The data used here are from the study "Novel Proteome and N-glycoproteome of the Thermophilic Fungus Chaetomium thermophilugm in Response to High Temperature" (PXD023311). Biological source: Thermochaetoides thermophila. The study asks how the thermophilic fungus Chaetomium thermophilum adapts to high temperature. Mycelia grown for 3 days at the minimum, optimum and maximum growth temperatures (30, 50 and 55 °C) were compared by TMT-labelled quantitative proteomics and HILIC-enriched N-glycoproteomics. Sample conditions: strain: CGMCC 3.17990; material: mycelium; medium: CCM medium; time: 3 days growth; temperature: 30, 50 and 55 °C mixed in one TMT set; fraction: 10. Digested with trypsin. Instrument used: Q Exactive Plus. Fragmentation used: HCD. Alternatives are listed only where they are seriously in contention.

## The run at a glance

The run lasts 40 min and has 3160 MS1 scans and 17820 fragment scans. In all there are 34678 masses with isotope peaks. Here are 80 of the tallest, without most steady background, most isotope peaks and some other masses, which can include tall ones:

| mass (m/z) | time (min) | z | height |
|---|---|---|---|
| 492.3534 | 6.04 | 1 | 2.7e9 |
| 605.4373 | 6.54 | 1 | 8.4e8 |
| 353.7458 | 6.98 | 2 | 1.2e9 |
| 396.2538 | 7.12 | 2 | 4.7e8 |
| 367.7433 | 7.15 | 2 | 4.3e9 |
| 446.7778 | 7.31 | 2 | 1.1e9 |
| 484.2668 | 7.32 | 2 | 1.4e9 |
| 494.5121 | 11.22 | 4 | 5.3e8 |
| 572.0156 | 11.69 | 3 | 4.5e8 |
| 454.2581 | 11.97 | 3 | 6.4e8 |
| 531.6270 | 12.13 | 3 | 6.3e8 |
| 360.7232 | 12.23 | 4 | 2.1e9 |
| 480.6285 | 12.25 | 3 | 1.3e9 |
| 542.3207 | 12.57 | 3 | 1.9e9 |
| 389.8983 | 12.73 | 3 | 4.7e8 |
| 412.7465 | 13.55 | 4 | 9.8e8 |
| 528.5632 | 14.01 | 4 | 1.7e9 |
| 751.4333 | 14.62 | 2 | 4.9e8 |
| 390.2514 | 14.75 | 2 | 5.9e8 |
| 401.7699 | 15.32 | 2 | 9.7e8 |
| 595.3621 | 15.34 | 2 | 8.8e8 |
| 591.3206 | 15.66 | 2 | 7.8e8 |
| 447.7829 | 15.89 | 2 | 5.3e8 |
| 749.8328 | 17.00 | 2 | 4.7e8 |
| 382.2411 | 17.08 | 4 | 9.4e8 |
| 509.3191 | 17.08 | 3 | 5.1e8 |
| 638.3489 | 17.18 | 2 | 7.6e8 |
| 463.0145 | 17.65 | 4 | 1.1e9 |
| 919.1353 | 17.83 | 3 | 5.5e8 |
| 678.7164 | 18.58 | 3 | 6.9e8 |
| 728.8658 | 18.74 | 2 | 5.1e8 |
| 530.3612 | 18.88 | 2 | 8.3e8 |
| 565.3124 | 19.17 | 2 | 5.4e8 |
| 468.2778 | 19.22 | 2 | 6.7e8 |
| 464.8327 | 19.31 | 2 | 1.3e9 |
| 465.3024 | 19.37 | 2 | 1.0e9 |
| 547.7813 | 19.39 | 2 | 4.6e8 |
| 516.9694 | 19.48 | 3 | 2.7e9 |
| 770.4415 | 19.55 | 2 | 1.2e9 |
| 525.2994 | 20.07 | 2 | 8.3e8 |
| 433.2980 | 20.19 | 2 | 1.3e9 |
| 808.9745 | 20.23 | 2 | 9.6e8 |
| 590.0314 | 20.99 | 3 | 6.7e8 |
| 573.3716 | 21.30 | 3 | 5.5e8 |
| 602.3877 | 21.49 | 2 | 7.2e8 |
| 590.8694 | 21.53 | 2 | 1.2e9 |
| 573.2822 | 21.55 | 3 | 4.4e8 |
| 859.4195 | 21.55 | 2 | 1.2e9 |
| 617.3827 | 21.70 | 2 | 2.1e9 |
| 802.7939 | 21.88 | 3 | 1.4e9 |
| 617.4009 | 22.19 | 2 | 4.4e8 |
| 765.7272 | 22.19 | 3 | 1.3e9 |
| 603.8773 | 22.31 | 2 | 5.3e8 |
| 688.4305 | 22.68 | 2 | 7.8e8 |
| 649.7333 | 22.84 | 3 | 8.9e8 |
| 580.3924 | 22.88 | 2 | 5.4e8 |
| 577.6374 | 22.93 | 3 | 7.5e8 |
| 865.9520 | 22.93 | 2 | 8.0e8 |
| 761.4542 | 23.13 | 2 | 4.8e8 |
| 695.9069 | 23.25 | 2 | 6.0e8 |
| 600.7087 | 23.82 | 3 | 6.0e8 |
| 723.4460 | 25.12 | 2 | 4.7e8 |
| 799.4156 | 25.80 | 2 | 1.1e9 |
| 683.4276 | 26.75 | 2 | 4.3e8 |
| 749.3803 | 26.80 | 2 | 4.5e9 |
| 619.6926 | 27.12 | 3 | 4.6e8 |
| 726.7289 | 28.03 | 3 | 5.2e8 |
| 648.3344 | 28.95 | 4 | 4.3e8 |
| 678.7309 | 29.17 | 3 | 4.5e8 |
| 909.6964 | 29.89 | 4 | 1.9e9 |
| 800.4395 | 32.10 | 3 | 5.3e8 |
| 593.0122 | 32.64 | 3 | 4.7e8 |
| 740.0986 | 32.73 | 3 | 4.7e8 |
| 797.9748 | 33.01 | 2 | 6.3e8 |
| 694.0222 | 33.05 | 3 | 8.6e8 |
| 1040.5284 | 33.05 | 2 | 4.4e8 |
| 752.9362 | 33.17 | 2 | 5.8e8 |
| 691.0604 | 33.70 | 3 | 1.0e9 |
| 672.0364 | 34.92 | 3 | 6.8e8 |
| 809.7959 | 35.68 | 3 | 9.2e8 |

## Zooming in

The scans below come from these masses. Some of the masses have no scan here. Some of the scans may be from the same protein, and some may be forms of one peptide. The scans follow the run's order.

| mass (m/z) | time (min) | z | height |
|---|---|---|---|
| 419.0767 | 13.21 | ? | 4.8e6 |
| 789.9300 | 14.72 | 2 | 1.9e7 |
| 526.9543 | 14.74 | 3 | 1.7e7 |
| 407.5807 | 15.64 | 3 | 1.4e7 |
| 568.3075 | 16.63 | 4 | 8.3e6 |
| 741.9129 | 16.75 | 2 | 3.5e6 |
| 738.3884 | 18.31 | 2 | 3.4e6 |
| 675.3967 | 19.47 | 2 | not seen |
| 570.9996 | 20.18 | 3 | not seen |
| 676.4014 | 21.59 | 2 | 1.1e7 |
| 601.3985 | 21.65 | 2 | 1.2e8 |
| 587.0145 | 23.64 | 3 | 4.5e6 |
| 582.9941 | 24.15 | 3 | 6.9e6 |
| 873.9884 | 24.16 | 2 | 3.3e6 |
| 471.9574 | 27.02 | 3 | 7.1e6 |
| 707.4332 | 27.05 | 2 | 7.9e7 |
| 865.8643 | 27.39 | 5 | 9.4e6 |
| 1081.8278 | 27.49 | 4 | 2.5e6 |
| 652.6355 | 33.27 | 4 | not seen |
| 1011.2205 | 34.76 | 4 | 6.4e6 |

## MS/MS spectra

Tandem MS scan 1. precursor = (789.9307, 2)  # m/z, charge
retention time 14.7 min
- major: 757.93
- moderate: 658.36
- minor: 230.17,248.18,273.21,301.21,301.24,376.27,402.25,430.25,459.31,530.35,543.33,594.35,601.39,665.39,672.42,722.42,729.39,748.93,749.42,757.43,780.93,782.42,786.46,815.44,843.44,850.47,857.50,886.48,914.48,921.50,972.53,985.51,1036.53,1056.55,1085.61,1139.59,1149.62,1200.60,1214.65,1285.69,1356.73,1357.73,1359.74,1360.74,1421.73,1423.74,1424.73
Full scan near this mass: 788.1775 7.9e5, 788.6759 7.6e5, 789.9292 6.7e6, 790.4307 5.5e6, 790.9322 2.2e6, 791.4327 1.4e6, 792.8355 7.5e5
Best candidate: (+229.16)-AELDANAAAM(+15.99)K(+229.16) 0.99
Protein: 5-methyltetrahydropteroyltriglutamate--homocysteine S-methyltransferase (CTHT_0023250, G0S4R4, Chaetomium thermophilum)
Peaks accounted for: 230.17 tag ion; 273.21 a1; 301.21 b1; 376.27 y1; 402.25 a2; 430.25 b2; 459.31 y2-64; 530.35 y3-64; 543.33 b3; 594.35 y3; 601.39 y4-64; 658.36 b4; 665.39 y4; 672.42 y5-64; 729.39 b5; 757.93 prec-64^2; 780.93 prec-18^2; 786.46 y6-64; 815.44 a6; 843.44 b6; 850.47 y6; 857.50 y7-64; 886.48 a7; 914.48 b7; 921.50 y7; 972.53 y8-64; 985.51 b8; 1036.53 y8; 1056.55 b9; 1085.61 y9-64; 1139.59 b10-64; 1149.62 y9; 1214.65 y10-64

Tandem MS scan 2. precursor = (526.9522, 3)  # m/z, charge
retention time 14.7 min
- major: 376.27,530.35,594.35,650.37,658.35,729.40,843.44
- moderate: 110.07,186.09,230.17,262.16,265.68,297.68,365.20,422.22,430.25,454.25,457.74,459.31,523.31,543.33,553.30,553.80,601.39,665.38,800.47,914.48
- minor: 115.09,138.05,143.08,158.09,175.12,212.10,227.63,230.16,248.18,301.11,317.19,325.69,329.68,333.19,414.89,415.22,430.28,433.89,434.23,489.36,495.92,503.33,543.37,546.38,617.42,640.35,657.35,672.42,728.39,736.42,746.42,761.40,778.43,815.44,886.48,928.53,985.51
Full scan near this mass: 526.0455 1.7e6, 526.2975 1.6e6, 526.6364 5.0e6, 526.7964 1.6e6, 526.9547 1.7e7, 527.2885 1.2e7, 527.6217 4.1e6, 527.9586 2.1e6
The same neutral mass as scan 1, at another charge and at about the same time. Recurring here: scan 1's b4, b5, b6, b7, b8, y1, y3 and y4.
Best candidate: (+229.16)-AELDANAAAM(+15.99)K(+229.16) 0.90
Protein: 5-methyltetrahydropteroyltriglutamate--homocysteine S-methyltransferase (CTHT_0023250, G0S4R4, Chaetomium thermophilum)
Peaks accounted for: 115.09 internal AA-28; 143.08 internal AA; 158.09 internal AN-28; 186.09 internal AN; 230.16 y2-64^2; 230.17 tag ion; 262.16 y2^2; 265.68 y3-64^2; 297.68 y3^2; 301.11 internal DAN; 333.19 y4^2; 376.27 y1; 430.25 b2; 459.31 y2-64; 523.31 y2; 530.35 y3-64; 543.33 b3; 594.35 y3; 601.39 y4-64; 640.35 b4-18; 658.35 b4; 665.38 y4; 672.42 y5-64; 729.40 b5; 736.42 y5; 815.44 a6; 843.44 b6; 886.48 a7; 914.48 b7; 985.51 b8

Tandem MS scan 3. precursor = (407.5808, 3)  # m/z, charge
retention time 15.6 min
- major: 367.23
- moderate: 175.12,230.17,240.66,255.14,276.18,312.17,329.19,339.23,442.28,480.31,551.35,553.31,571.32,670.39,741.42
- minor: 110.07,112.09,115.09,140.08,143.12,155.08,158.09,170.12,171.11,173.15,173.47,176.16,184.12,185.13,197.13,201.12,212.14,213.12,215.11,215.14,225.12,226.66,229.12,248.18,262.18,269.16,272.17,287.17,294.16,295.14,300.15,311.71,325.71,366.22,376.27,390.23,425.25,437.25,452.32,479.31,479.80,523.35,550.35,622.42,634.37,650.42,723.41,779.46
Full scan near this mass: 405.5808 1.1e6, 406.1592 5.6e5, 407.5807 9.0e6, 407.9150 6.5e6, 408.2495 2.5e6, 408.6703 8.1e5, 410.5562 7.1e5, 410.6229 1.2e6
Best candidate: (+229.16)-HLAVELGPR 0.99
Protein: Reductase-like protein (CTHT_0051580, G0SDF3, Chaetomium thermophilum)
Peaks accounted for: 110.07 imm H; 112.09 imm R-17; 143.12 internal AV-28; 155.08 internal GP; 158.09 y1-17; 171.11 internal AV; 175.12 y1; 184.12 b1^2; 185.13 internal LA; 201.12 internal VE-28; 229.12 internal VE; 230.17 tag ion; 240.66 b2^2; 255.14 y2-17; 272.17 y2; 276.18 b3^2; 300.15 internal AVE; 312.17 y3-17; 325.71 b4^2; 329.19 y3; 339.23 a1; 367.23 b1; 390.23 b5^2; 425.25 y4-17; 442.28 y4; 452.32 a2; 480.31 b2; 523.35 a3; 551.35 b3; 553.31 y5-18; 571.32 y5; 622.42 a4; 650.42 b4; 670.39 y6; 723.41 y7-18; 741.42 y7; 779.46 b5

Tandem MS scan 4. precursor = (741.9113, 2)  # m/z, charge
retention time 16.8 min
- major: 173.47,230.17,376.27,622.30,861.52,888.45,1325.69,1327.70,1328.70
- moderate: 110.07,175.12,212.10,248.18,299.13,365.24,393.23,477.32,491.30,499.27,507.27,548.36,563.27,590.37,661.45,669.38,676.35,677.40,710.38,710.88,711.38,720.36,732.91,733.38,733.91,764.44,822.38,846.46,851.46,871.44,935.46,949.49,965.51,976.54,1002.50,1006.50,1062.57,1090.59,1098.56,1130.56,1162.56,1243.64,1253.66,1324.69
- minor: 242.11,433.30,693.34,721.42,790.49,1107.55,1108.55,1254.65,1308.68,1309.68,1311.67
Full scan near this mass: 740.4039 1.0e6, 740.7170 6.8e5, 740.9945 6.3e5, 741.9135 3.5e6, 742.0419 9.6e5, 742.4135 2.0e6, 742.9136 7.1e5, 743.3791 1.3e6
Best candidate: (+229.16)-YNDAELATK(+229.16) 0.99
Protein: Sm domain-containing protein (CTHT_0032950, G0S5H2, Chaetomium thermophilum)
Peaks accounted for: 230.17 tag ion; 365.24 a1; 376.27 y1; 393.23 b1; 477.32 y2; 507.27 b2; 548.36 y3; 622.30 b3; 661.45 y4; 693.34 b4; 732.91 prec-18^2; 790.49 y5; 822.38 b5; 861.52 y6; 935.46 b6; 976.54 y7; 1006.50 b7; 1090.59 y8; 1107.55 b8; 1108.55 b8 iso1

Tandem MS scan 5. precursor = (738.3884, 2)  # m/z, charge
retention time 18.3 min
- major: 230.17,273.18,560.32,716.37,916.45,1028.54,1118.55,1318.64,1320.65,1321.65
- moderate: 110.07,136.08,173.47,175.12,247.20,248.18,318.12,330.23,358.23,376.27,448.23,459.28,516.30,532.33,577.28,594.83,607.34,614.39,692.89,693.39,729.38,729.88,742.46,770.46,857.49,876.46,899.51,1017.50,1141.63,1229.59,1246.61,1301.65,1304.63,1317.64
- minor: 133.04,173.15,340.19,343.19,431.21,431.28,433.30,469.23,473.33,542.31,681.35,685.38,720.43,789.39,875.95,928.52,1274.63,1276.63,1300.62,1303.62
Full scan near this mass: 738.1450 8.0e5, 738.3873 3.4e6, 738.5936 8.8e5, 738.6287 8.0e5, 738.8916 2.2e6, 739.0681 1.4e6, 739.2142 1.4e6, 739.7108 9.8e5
Best candidate: (+229.16)-QTTPIEELC(+57.02)R 0.99
Protein: non-specific serine/threonine protein kinase (CTHT_0045140, G0S9A6, Chaetomium thermophilum)
Peaks accounted for: 133.04 imm C(cam); 175.12 y1; 230.17 tag ion; 318.12 y2-17; 330.23 a1; 340.19 internal PIE; 358.23 b1; 431.21 y3-17; 431.28 a2; 448.23 y3; 459.28 b2; 469.23 internal PIEE; 532.33 a3; 542.31 b3-18; 560.32 b3; 577.28 y4; 729.38 prec-18^2; 729.88 prec-17^2; 742.46 a5; 770.46 b5; 899.51 b6; 916.45 y7; 1017.50 y8; 1028.54 b7; 1118.55 y9; 1141.63 b8

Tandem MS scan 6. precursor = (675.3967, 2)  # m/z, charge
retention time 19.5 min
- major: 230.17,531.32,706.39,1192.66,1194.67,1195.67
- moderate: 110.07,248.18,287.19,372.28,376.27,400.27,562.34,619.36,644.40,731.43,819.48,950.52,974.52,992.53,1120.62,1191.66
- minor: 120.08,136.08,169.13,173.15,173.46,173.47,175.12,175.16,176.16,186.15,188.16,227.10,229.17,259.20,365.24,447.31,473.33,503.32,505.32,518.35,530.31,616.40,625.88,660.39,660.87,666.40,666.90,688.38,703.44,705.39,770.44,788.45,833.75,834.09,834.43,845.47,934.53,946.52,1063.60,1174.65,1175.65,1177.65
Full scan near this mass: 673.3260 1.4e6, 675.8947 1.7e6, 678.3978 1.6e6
Best candidate: (+229.16)-GLMISGGEK(+229.16) 0.99
Protein: Iron-sulfur clusters transporter ATM1, mitochondrial (CTHT_0050000, G0SBE6, Chaetomium thermophilum)
Peaks accounted for: 230.17 tag ion; 259.20 a1; 287.19 b1; 372.28 a2; 376.27 y1; 400.27 b2; 503.32 a3; 505.32 y2; 531.32 b3; 562.34 y3; 616.40 a4; 619.36 y4; 644.40 b4; 688.38 y5-18; 703.44 a5; 706.39 y5; 731.43 b5; 770.44 b6-18; 788.45 b6; 819.48 y6; 845.47 b7; 946.52 a8; 950.52 y7; 974.52 b8; 1063.60 y8

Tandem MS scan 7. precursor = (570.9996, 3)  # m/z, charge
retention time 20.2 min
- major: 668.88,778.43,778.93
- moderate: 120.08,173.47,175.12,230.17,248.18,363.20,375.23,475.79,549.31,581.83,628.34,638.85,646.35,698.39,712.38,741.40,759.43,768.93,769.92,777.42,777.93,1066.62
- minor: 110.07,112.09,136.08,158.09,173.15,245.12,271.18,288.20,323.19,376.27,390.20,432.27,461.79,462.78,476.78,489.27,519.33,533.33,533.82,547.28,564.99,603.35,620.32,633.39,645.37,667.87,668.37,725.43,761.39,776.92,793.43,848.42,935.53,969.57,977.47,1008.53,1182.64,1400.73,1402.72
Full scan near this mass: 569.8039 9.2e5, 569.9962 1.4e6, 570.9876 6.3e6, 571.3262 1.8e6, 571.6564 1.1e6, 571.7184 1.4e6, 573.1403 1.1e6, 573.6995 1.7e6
Best candidate: (+229.16)-C(+57.02)VRPPIIVGDISR 0.99
Protein: 5-methyltetrahydropteroyltriglutamate--homocysteine S-methyltransferase (CTHT_0023250, G0S4R4, Chaetomium thermophilum)
Peaks accounted for: 112.09 imm R-17; 158.09 y1-17; 175.12 y1; 230.17 tag ion; 245.12 y2-17; 323.19 b3^2; 363.20 b4-17^2; 375.23 y3; 390.20 b1; 476.78 b6^2; 489.27 b2; 533.33 b7^2; 533.82 y10^2; 547.28 y5; 564.99 prec-18^3; 603.35 y11-17^2; 628.34 b3-17; 645.37 b3; 646.35 y6; 668.88 b10^2; 725.43 b11^2; 759.43 y7; 935.53 b6-17; 969.57 y9; 1066.62 y10

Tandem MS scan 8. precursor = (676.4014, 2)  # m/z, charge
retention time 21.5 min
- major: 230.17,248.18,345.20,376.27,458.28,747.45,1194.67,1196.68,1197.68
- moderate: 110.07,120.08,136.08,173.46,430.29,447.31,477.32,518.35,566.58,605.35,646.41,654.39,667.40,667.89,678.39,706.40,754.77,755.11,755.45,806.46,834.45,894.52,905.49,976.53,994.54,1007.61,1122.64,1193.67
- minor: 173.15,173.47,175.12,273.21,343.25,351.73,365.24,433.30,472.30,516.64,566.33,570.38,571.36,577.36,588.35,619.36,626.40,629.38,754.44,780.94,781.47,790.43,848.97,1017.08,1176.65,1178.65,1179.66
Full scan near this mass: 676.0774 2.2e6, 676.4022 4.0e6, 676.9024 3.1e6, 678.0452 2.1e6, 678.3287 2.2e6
Best candidate: (+229.16)-DLFTQAAK(+229.16) 0.99
Protein: non-specific serine/threonine protein kinase (CTHT_0045140, G0S9A6, Chaetomium thermophilum)
Peaks accounted for: 120.08 imm F; 230.17 tag ion; 345.20 b1; 376.27 y1; 430.29 a2; 447.31 y2; 458.28 b2; 518.35 y3; 577.36 a3; 605.35 b3; 629.38 y4-17; 646.41 y4; 667.40 prec-18^2; 667.89 prec-17^2; 706.40 b4; 747.45 y5; 806.46 a5; 834.45 b5; 894.52 y6; 905.49 b6; 976.53 b7; 1007.61 y7

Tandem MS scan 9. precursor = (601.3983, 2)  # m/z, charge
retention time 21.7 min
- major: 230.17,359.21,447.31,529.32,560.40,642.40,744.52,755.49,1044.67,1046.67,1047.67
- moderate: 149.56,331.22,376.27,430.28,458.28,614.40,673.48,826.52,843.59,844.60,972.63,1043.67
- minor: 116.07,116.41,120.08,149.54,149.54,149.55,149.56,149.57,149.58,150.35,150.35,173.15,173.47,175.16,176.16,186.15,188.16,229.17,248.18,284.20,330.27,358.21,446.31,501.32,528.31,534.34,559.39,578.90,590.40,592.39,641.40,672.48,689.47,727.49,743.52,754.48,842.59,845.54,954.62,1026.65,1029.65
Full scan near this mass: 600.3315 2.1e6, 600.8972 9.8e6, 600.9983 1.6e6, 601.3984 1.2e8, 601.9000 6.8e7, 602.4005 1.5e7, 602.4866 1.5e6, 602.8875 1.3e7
Best candidate: (+229.16)-EVAILAK(+229.16) 0.99
Protein: 5-methyltetrahydropteroyltriglutamate--homocysteine S-methyltransferase (CTHT_0023250, G0S4R4, Chaetomium thermophilum)
Peaks accounted for: 230.17 tag ion; 284.20 internal VAI; 331.22 a1; 359.21 b1; 376.27 y1; 430.28 a2; 447.31 y2; 458.28 b2; 501.32 a3; 529.32 b3; 560.40 y3; 592.39 prec-18^2; 614.40 a4; 642.40 b4; 673.48 y4; 727.49 y5-17; 744.52 y5; 755.49 b5; 826.52 b6; 843.59 y6

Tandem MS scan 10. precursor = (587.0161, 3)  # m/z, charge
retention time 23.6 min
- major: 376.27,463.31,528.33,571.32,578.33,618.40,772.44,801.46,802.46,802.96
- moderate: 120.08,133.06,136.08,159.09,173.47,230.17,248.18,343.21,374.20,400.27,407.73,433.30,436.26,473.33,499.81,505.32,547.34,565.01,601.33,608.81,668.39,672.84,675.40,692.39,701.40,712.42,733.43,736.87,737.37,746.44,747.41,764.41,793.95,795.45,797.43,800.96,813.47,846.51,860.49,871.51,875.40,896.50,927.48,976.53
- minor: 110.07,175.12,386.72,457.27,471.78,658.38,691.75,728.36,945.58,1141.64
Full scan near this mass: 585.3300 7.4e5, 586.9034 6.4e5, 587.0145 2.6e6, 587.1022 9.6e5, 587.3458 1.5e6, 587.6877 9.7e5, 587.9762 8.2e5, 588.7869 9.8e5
Best candidate: (+229.16)-ALRDEVLDLEK(+229.16) 0.99
Protein: 5-methyltetrahydropteroyltriglutamate--homocysteine S-methyltransferase (CTHT_0023250, G0S4R4, Chaetomium thermophilum)
Peaks accounted for: 230.17 tag ion; 343.21 b4^2; 376.27 y1; 407.73 b5^2; 457.27 b6^2; 505.32 y2; 571.32 b8^2; 618.40 y3; 668.39 b4-17; 692.39 b10^2; 733.43 y4; 797.43 b5-17; 846.51 y5; 896.50 b6-17; 945.58 y6; 1141.64 b8

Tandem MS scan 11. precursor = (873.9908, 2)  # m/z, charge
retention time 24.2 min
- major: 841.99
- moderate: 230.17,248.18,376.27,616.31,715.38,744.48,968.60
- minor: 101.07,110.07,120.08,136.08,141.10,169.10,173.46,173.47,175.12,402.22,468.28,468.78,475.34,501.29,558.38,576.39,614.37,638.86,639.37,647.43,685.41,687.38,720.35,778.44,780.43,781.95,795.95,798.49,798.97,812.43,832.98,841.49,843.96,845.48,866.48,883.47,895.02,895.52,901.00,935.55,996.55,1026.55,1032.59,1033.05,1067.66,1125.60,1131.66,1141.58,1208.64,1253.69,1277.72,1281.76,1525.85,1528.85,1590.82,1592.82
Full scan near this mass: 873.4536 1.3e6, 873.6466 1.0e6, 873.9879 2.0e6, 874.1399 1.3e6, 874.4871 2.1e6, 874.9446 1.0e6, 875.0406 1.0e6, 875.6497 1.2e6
Best candidate: (+229.16)-GDVDVPALEM(+15.99)VK(+229.16) 0.99
Protein: 5-methyltetrahydropteroyltriglutamate--homocysteine S-methyltransferase (CTHT_0023250, G0S4R4, Chaetomium thermophilum)
Peaks accounted for: 230.17 tag ion; 376.27 y1; 402.22 b2; 468.28 y6^2; 468.78 y6^2 iso1; 475.34 y2; 501.29 b3; 558.38 y3-64; 616.31 b4; 715.38 b5; 812.43 b6; 841.99 prec-64^2; 883.47 b7; 935.55 y6; 968.60 y7-64; 996.55 b8; 1032.59 y7; 1067.66 y8-64; 1125.60 b9; 1131.66 y8; 1208.64 b10-64; 1281.76 y10-64

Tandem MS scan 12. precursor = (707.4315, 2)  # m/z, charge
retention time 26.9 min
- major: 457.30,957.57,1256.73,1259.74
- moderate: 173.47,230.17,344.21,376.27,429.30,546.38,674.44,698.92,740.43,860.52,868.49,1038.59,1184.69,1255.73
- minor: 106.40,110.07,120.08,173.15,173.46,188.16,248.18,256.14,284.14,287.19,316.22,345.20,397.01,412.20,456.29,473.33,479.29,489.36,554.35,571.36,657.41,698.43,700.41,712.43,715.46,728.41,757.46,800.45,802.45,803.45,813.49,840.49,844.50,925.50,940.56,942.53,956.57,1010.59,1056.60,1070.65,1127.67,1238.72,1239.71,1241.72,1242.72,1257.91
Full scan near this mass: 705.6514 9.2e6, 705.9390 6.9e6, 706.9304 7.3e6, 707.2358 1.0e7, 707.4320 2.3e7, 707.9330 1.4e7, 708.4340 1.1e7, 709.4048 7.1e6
Best candidate: (+229.16)-GGLPWQGLK(+229.16) 0.99
Protein: non-specific serine/threonine protein kinase (CTHT_0045140, G0S9A6, Chaetomium thermophilum)
Peaks accounted for: 230.17 tag ion; 256.14 internal PW-28; 284.14 internal PW; 287.19 b1; 316.22 a2; 344.21 b2; 376.27 y1; 412.20 internal PWQ; 429.30 a3; 457.30 b3; 479.29 y6^2; 489.36 y2; 546.38 y3; 554.35 b4; 657.41 y4-17; 674.44 y4; 698.43 prec-18^2; 698.92 prec-17^2; 712.43 a5; 740.43 b5; 840.49 a6; 860.52 y5; 868.49 b6; 925.50 b7; 957.57 y6; 1010.59 a8; 1038.59 b8; 1070.65 y7; 1127.67 y8
Looks chimeric with: (+229.16)-DLLELEPK(+229.16), 2+, precursor 707.93. Ions: 473.33 y2; 571.36 b3; 700.41 b4; 813.49 b5; 844.50 y5; 942.53 b6

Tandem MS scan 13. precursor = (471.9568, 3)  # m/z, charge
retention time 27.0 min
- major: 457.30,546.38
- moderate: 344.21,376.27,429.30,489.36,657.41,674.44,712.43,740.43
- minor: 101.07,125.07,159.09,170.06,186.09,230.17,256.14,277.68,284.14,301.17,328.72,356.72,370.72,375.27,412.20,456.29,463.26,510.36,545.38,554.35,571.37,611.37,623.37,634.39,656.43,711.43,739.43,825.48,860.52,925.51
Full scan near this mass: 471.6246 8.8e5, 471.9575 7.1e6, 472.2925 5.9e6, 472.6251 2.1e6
Same neutral mass as scan 12, in a different charge state and at about the same time. The peaks in common include that scan's b4, b5, b7, y1, y2, y3, y4 and y5.
Best candidate: (+229.16)-GGLPWQGLK(+229.16) 0.99
Protein: non-specific serine/threonine protein kinase (CTHT_0045140, G0S9A6, Chaetomium thermophilum)
Peaks accounted for: 101.07 imm Q; 159.09 imm W; 186.09 internal QG; 230.17 tag ion; 256.14 internal PW-28; 284.14 internal PW; 344.21 b2; 376.27 y1; 412.20 internal PWQ; 429.30 a3; 457.30 b3; 489.36 y2; 546.38 y3; 554.35 b4; 656.43 y4-18; 657.41 y4-17; 674.44 y4; 712.43 a5; 740.43 b5; 860.52 y5; 925.51 b7

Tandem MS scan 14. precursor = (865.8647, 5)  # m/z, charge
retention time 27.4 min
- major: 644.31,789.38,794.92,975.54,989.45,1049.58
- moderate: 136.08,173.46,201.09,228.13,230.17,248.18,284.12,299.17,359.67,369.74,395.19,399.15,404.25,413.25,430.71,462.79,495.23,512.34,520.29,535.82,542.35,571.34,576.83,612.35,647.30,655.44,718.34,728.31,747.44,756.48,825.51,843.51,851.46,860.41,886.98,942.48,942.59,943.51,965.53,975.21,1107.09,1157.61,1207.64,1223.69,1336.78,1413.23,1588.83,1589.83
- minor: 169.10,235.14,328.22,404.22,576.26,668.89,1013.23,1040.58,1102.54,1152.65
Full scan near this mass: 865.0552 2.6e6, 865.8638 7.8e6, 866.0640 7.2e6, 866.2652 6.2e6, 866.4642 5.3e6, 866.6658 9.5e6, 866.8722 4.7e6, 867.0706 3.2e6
Best candidate: (+229.16)-AC(+57.02)DAAAAELNALPGK(+229.16)PSSGQAIAIPANLASLDDC(+57.02)K(+229.16)R isolated at M+1 0.85; alternatively something unlisted 0.15
Protein: Reductase-like protein (CTHT_0051580, G0SDF3, Chaetomium thermophilum)
Peaks accounted for: 230.17 tag ion; 299.17 internal LNA; 404.22 y4^2; 512.34 internal PGK(+229.16); 542.35 internal K(+229.16)PS; 576.26 b3; 647.30 b4; 718.34 b5; 789.38 b6; 794.92 y12^2; 851.46 y13^2; 860.41 b7; 886.98 y14^2; 975.54 y24^3; 989.45 b8; 1013.23 y25^3; 1102.54 b9; 1588.83 y12; 1589.83 y12 iso1

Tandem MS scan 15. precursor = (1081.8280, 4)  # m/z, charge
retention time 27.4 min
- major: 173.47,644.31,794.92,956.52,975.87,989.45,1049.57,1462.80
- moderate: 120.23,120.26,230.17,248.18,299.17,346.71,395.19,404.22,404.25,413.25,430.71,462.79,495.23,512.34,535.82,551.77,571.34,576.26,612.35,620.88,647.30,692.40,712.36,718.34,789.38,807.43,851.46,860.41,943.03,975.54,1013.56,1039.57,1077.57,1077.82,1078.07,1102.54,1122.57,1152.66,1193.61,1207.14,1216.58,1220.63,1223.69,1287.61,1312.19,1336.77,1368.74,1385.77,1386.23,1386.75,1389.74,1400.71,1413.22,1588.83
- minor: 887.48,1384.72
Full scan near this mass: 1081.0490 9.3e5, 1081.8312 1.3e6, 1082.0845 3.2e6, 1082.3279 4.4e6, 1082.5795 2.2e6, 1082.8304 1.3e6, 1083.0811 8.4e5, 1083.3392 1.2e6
Best candidate: (+229.16)-AC(+57.02)DAAAAELNALPGK(+229.16)PSSGQAIAIPANLASLDDC(+57.02)K(+229.16)R 0.99
Protein: Reductase-like protein (CTHT_0051580, G0SDF3, Chaetomium thermophilum)
Peaks accounted for: 230.17 tag ion; 299.17 internal LNA; 346.71 y3^2; 404.22 y4^2; 512.34 internal PGK(+229.16); 576.26 b3; 647.30 b4; 692.40 y3; 718.34 b5; 789.38 b6; 794.92 y12^2; 807.43 y4; 851.46 y13^2; 860.41 b7; 956.52 b15^2; 975.54 y24^3; 975.87 y24^3 iso1; 989.45 b8; 1077.57 prec-17^4; 1077.82 prec-17^4 iso1; 1078.07 prec-17^4 iso2; 1102.54 b9; 1122.57 y7; 1193.61 y8; 1207.14 y21^2; 1216.58 b10; 1287.61 b11; 1312.19 b23^2; 1368.74 b24^2; 1385.77 y22^2; 1400.71 b12; 1462.80 y24^2; 1588.83 y12

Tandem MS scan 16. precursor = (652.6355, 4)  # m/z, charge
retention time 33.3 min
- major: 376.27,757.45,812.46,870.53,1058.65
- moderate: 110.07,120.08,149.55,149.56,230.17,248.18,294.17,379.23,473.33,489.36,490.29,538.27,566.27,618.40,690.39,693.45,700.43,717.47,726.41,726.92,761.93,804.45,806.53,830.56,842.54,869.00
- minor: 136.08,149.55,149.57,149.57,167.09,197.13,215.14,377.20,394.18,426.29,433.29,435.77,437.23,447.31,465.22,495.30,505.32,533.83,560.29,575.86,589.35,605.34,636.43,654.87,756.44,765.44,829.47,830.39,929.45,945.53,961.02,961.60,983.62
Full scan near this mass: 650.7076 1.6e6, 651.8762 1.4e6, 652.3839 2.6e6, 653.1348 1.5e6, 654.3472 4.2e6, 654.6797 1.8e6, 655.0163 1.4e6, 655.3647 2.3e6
Best candidate: (+229.16)-M(+15.99)LPLGLLTAAQGHPMLVELK(+229.16) isolated at M+1 0.99
Protein: Sm domain-containing protein (CTHT_0032950, G0S5H2, Chaetomium thermophilum)
Peaks accounted for: 110.07 imm H; 197.13 internal LT-18; 215.14 internal LT; 230.17 tag ion; 376.27 y1; 377.20 b1; 394.18 internal AQGH; 426.29 b2-64; 489.36 y2; 490.29 b2; 589.35 y8-18^2; 618.40 y3; 636.43 b4-64; 693.45 b5-64; 700.43 b4; 717.47 y4; 726.41 y11^2; 726.92 y11^2 iso1; 757.45 b5; 761.93 y12^2; 806.53 b6-64; 812.46 y13^2; 830.56 y5; 842.54 a6; 869.00 y14^2; 870.53 b6; 945.53 b16^2; 961.60 y6; 983.62 b7; 1058.65 y7

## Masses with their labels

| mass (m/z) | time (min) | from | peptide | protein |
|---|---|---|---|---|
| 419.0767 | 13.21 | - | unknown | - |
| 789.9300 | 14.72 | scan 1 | (+229.16)-AELDANAAAM(+15.99)K(+229.16) | 5-methyltetrahydropteroyltriglutamate--homocysteine S-methyltransferase (G0S4R4) |
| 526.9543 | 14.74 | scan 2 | (+229.16)-AELDANAAAM(+15.99)K(+229.16) | 5-methyltetrahydropteroyltriglutamate--homocysteine S-methyltransferase (G0S4R4) |
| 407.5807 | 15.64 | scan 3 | (+229.16)-HLAVELGPR | Reductase-like protein (G0SDF3) |
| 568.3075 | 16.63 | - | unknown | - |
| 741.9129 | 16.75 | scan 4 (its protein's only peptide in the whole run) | (+229.16)-YNDAELATK(+229.16) | Sm domain-containing protein (G0S5H2) (rests on one peptide) |
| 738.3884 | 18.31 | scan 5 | (+229.16)-QTTPIEELC(+57.02)R | non-specific serine/threonine protein kinase (G0S9A6) |
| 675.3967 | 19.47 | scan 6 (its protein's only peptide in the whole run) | (+229.16)-GLMISGGEK(+229.16) | Iron-sulfur clusters transporter ATM1, mitochondrial (G0SBE6) (rests on one peptide) |
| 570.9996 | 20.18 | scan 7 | (+229.16)-C(+57.02)VRPPIIVGDISR | 5-methyltetrahydropteroyltriglutamate--homocysteine S-methyltransferase (G0S4R4) |
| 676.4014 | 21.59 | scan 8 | (+229.16)-DLFTQAAK(+229.16) | non-specific serine/threonine protein kinase (G0S9A6) |
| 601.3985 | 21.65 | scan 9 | (+229.16)-EVAILAK(+229.16) | 5-methyltetrahydropteroyltriglutamate--homocysteine S-methyltransferase (G0S4R4) |
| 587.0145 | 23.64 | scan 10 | (+229.16)-ALRDEVLDLEK(+229.16) | 5-methyltetrahydropteroyltriglutamate--homocysteine S-methyltransferase (G0S4R4) |
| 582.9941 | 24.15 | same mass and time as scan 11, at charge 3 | (+229.16)-GDVDVPALEM(+15.99)VK(+229.16) | 5-methyltetrahydropteroyltriglutamate--homocysteine S-methyltransferase (G0S4R4) |
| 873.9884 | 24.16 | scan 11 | (+229.16)-GDVDVPALEM(+15.99)VK(+229.16) | 5-methyltetrahydropteroyltriglutamate--homocysteine S-methyltransferase (G0S4R4) |
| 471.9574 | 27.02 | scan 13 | (+229.16)-GGLPWQGLK(+229.16) | non-specific serine/threonine protein kinase (G0S9A6) |
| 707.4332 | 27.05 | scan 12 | (+229.16)-GGLPWQGLK(+229.16) | non-specific serine/threonine protein kinase (G0S9A6) |
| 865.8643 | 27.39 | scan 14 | (+229.16)-AC(+57.02)DAAAAELNALPGK(+229.16)PSSGQAIAIPANLASLDDC(+57.02)K(+229.16)R isolated at M+1 | Reductase-like protein (G0SDF3) |
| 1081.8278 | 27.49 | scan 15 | (+229.16)-AC(+57.02)DAAAAELNALPGK(+229.16)PSSGQAIAIPANLASLDDC(+57.02)K(+229.16)R | Reductase-like protein (G0SDF3) |
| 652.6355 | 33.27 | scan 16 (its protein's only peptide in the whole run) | (+229.16)-M(+15.99)LPLGLLTAAQGHPMLVELK(+229.16) isolated at M+1 | Sm domain-containing protein (G0S5H2) (rests on one peptide) |
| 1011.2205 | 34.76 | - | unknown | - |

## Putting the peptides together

- Scans 1, 2, 7, 9, 10 and 11: 5 peptides of 5-methyltetrahydropteroyltriglutamate--homocysteine S-methyltransferase (CTHT_0023250, G0S4R4, Chaetomium thermophilum). These scans cover residues 104-115, 363-369, 379-389, 526-538 and 590-600 of its 769 residues.
- Scans 3, 14 and 15: 2 peptides of Reductase-like protein (CTHT_0051580, G0SDF3, Chaetomium thermophilum). These scans cover residues 47-82 and 189-197 of its 272 residues.
- Scans 4 and 16: 2 peptides of Sm domain-containing protein (CTHT_0032950, G0S5H2, Chaetomium thermophilum). These scans cover residues 1-20 and 491-499 of its 769 residues.
- Scans 5, 8, 12 and 13: 3 peptides of non-specific serine/threonine protein kinase (CTHT_0045140, G0S9A6, Chaetomium thermophilum). These scans cover residues 201-209, 225-234 and 263-270 of its 444 residues.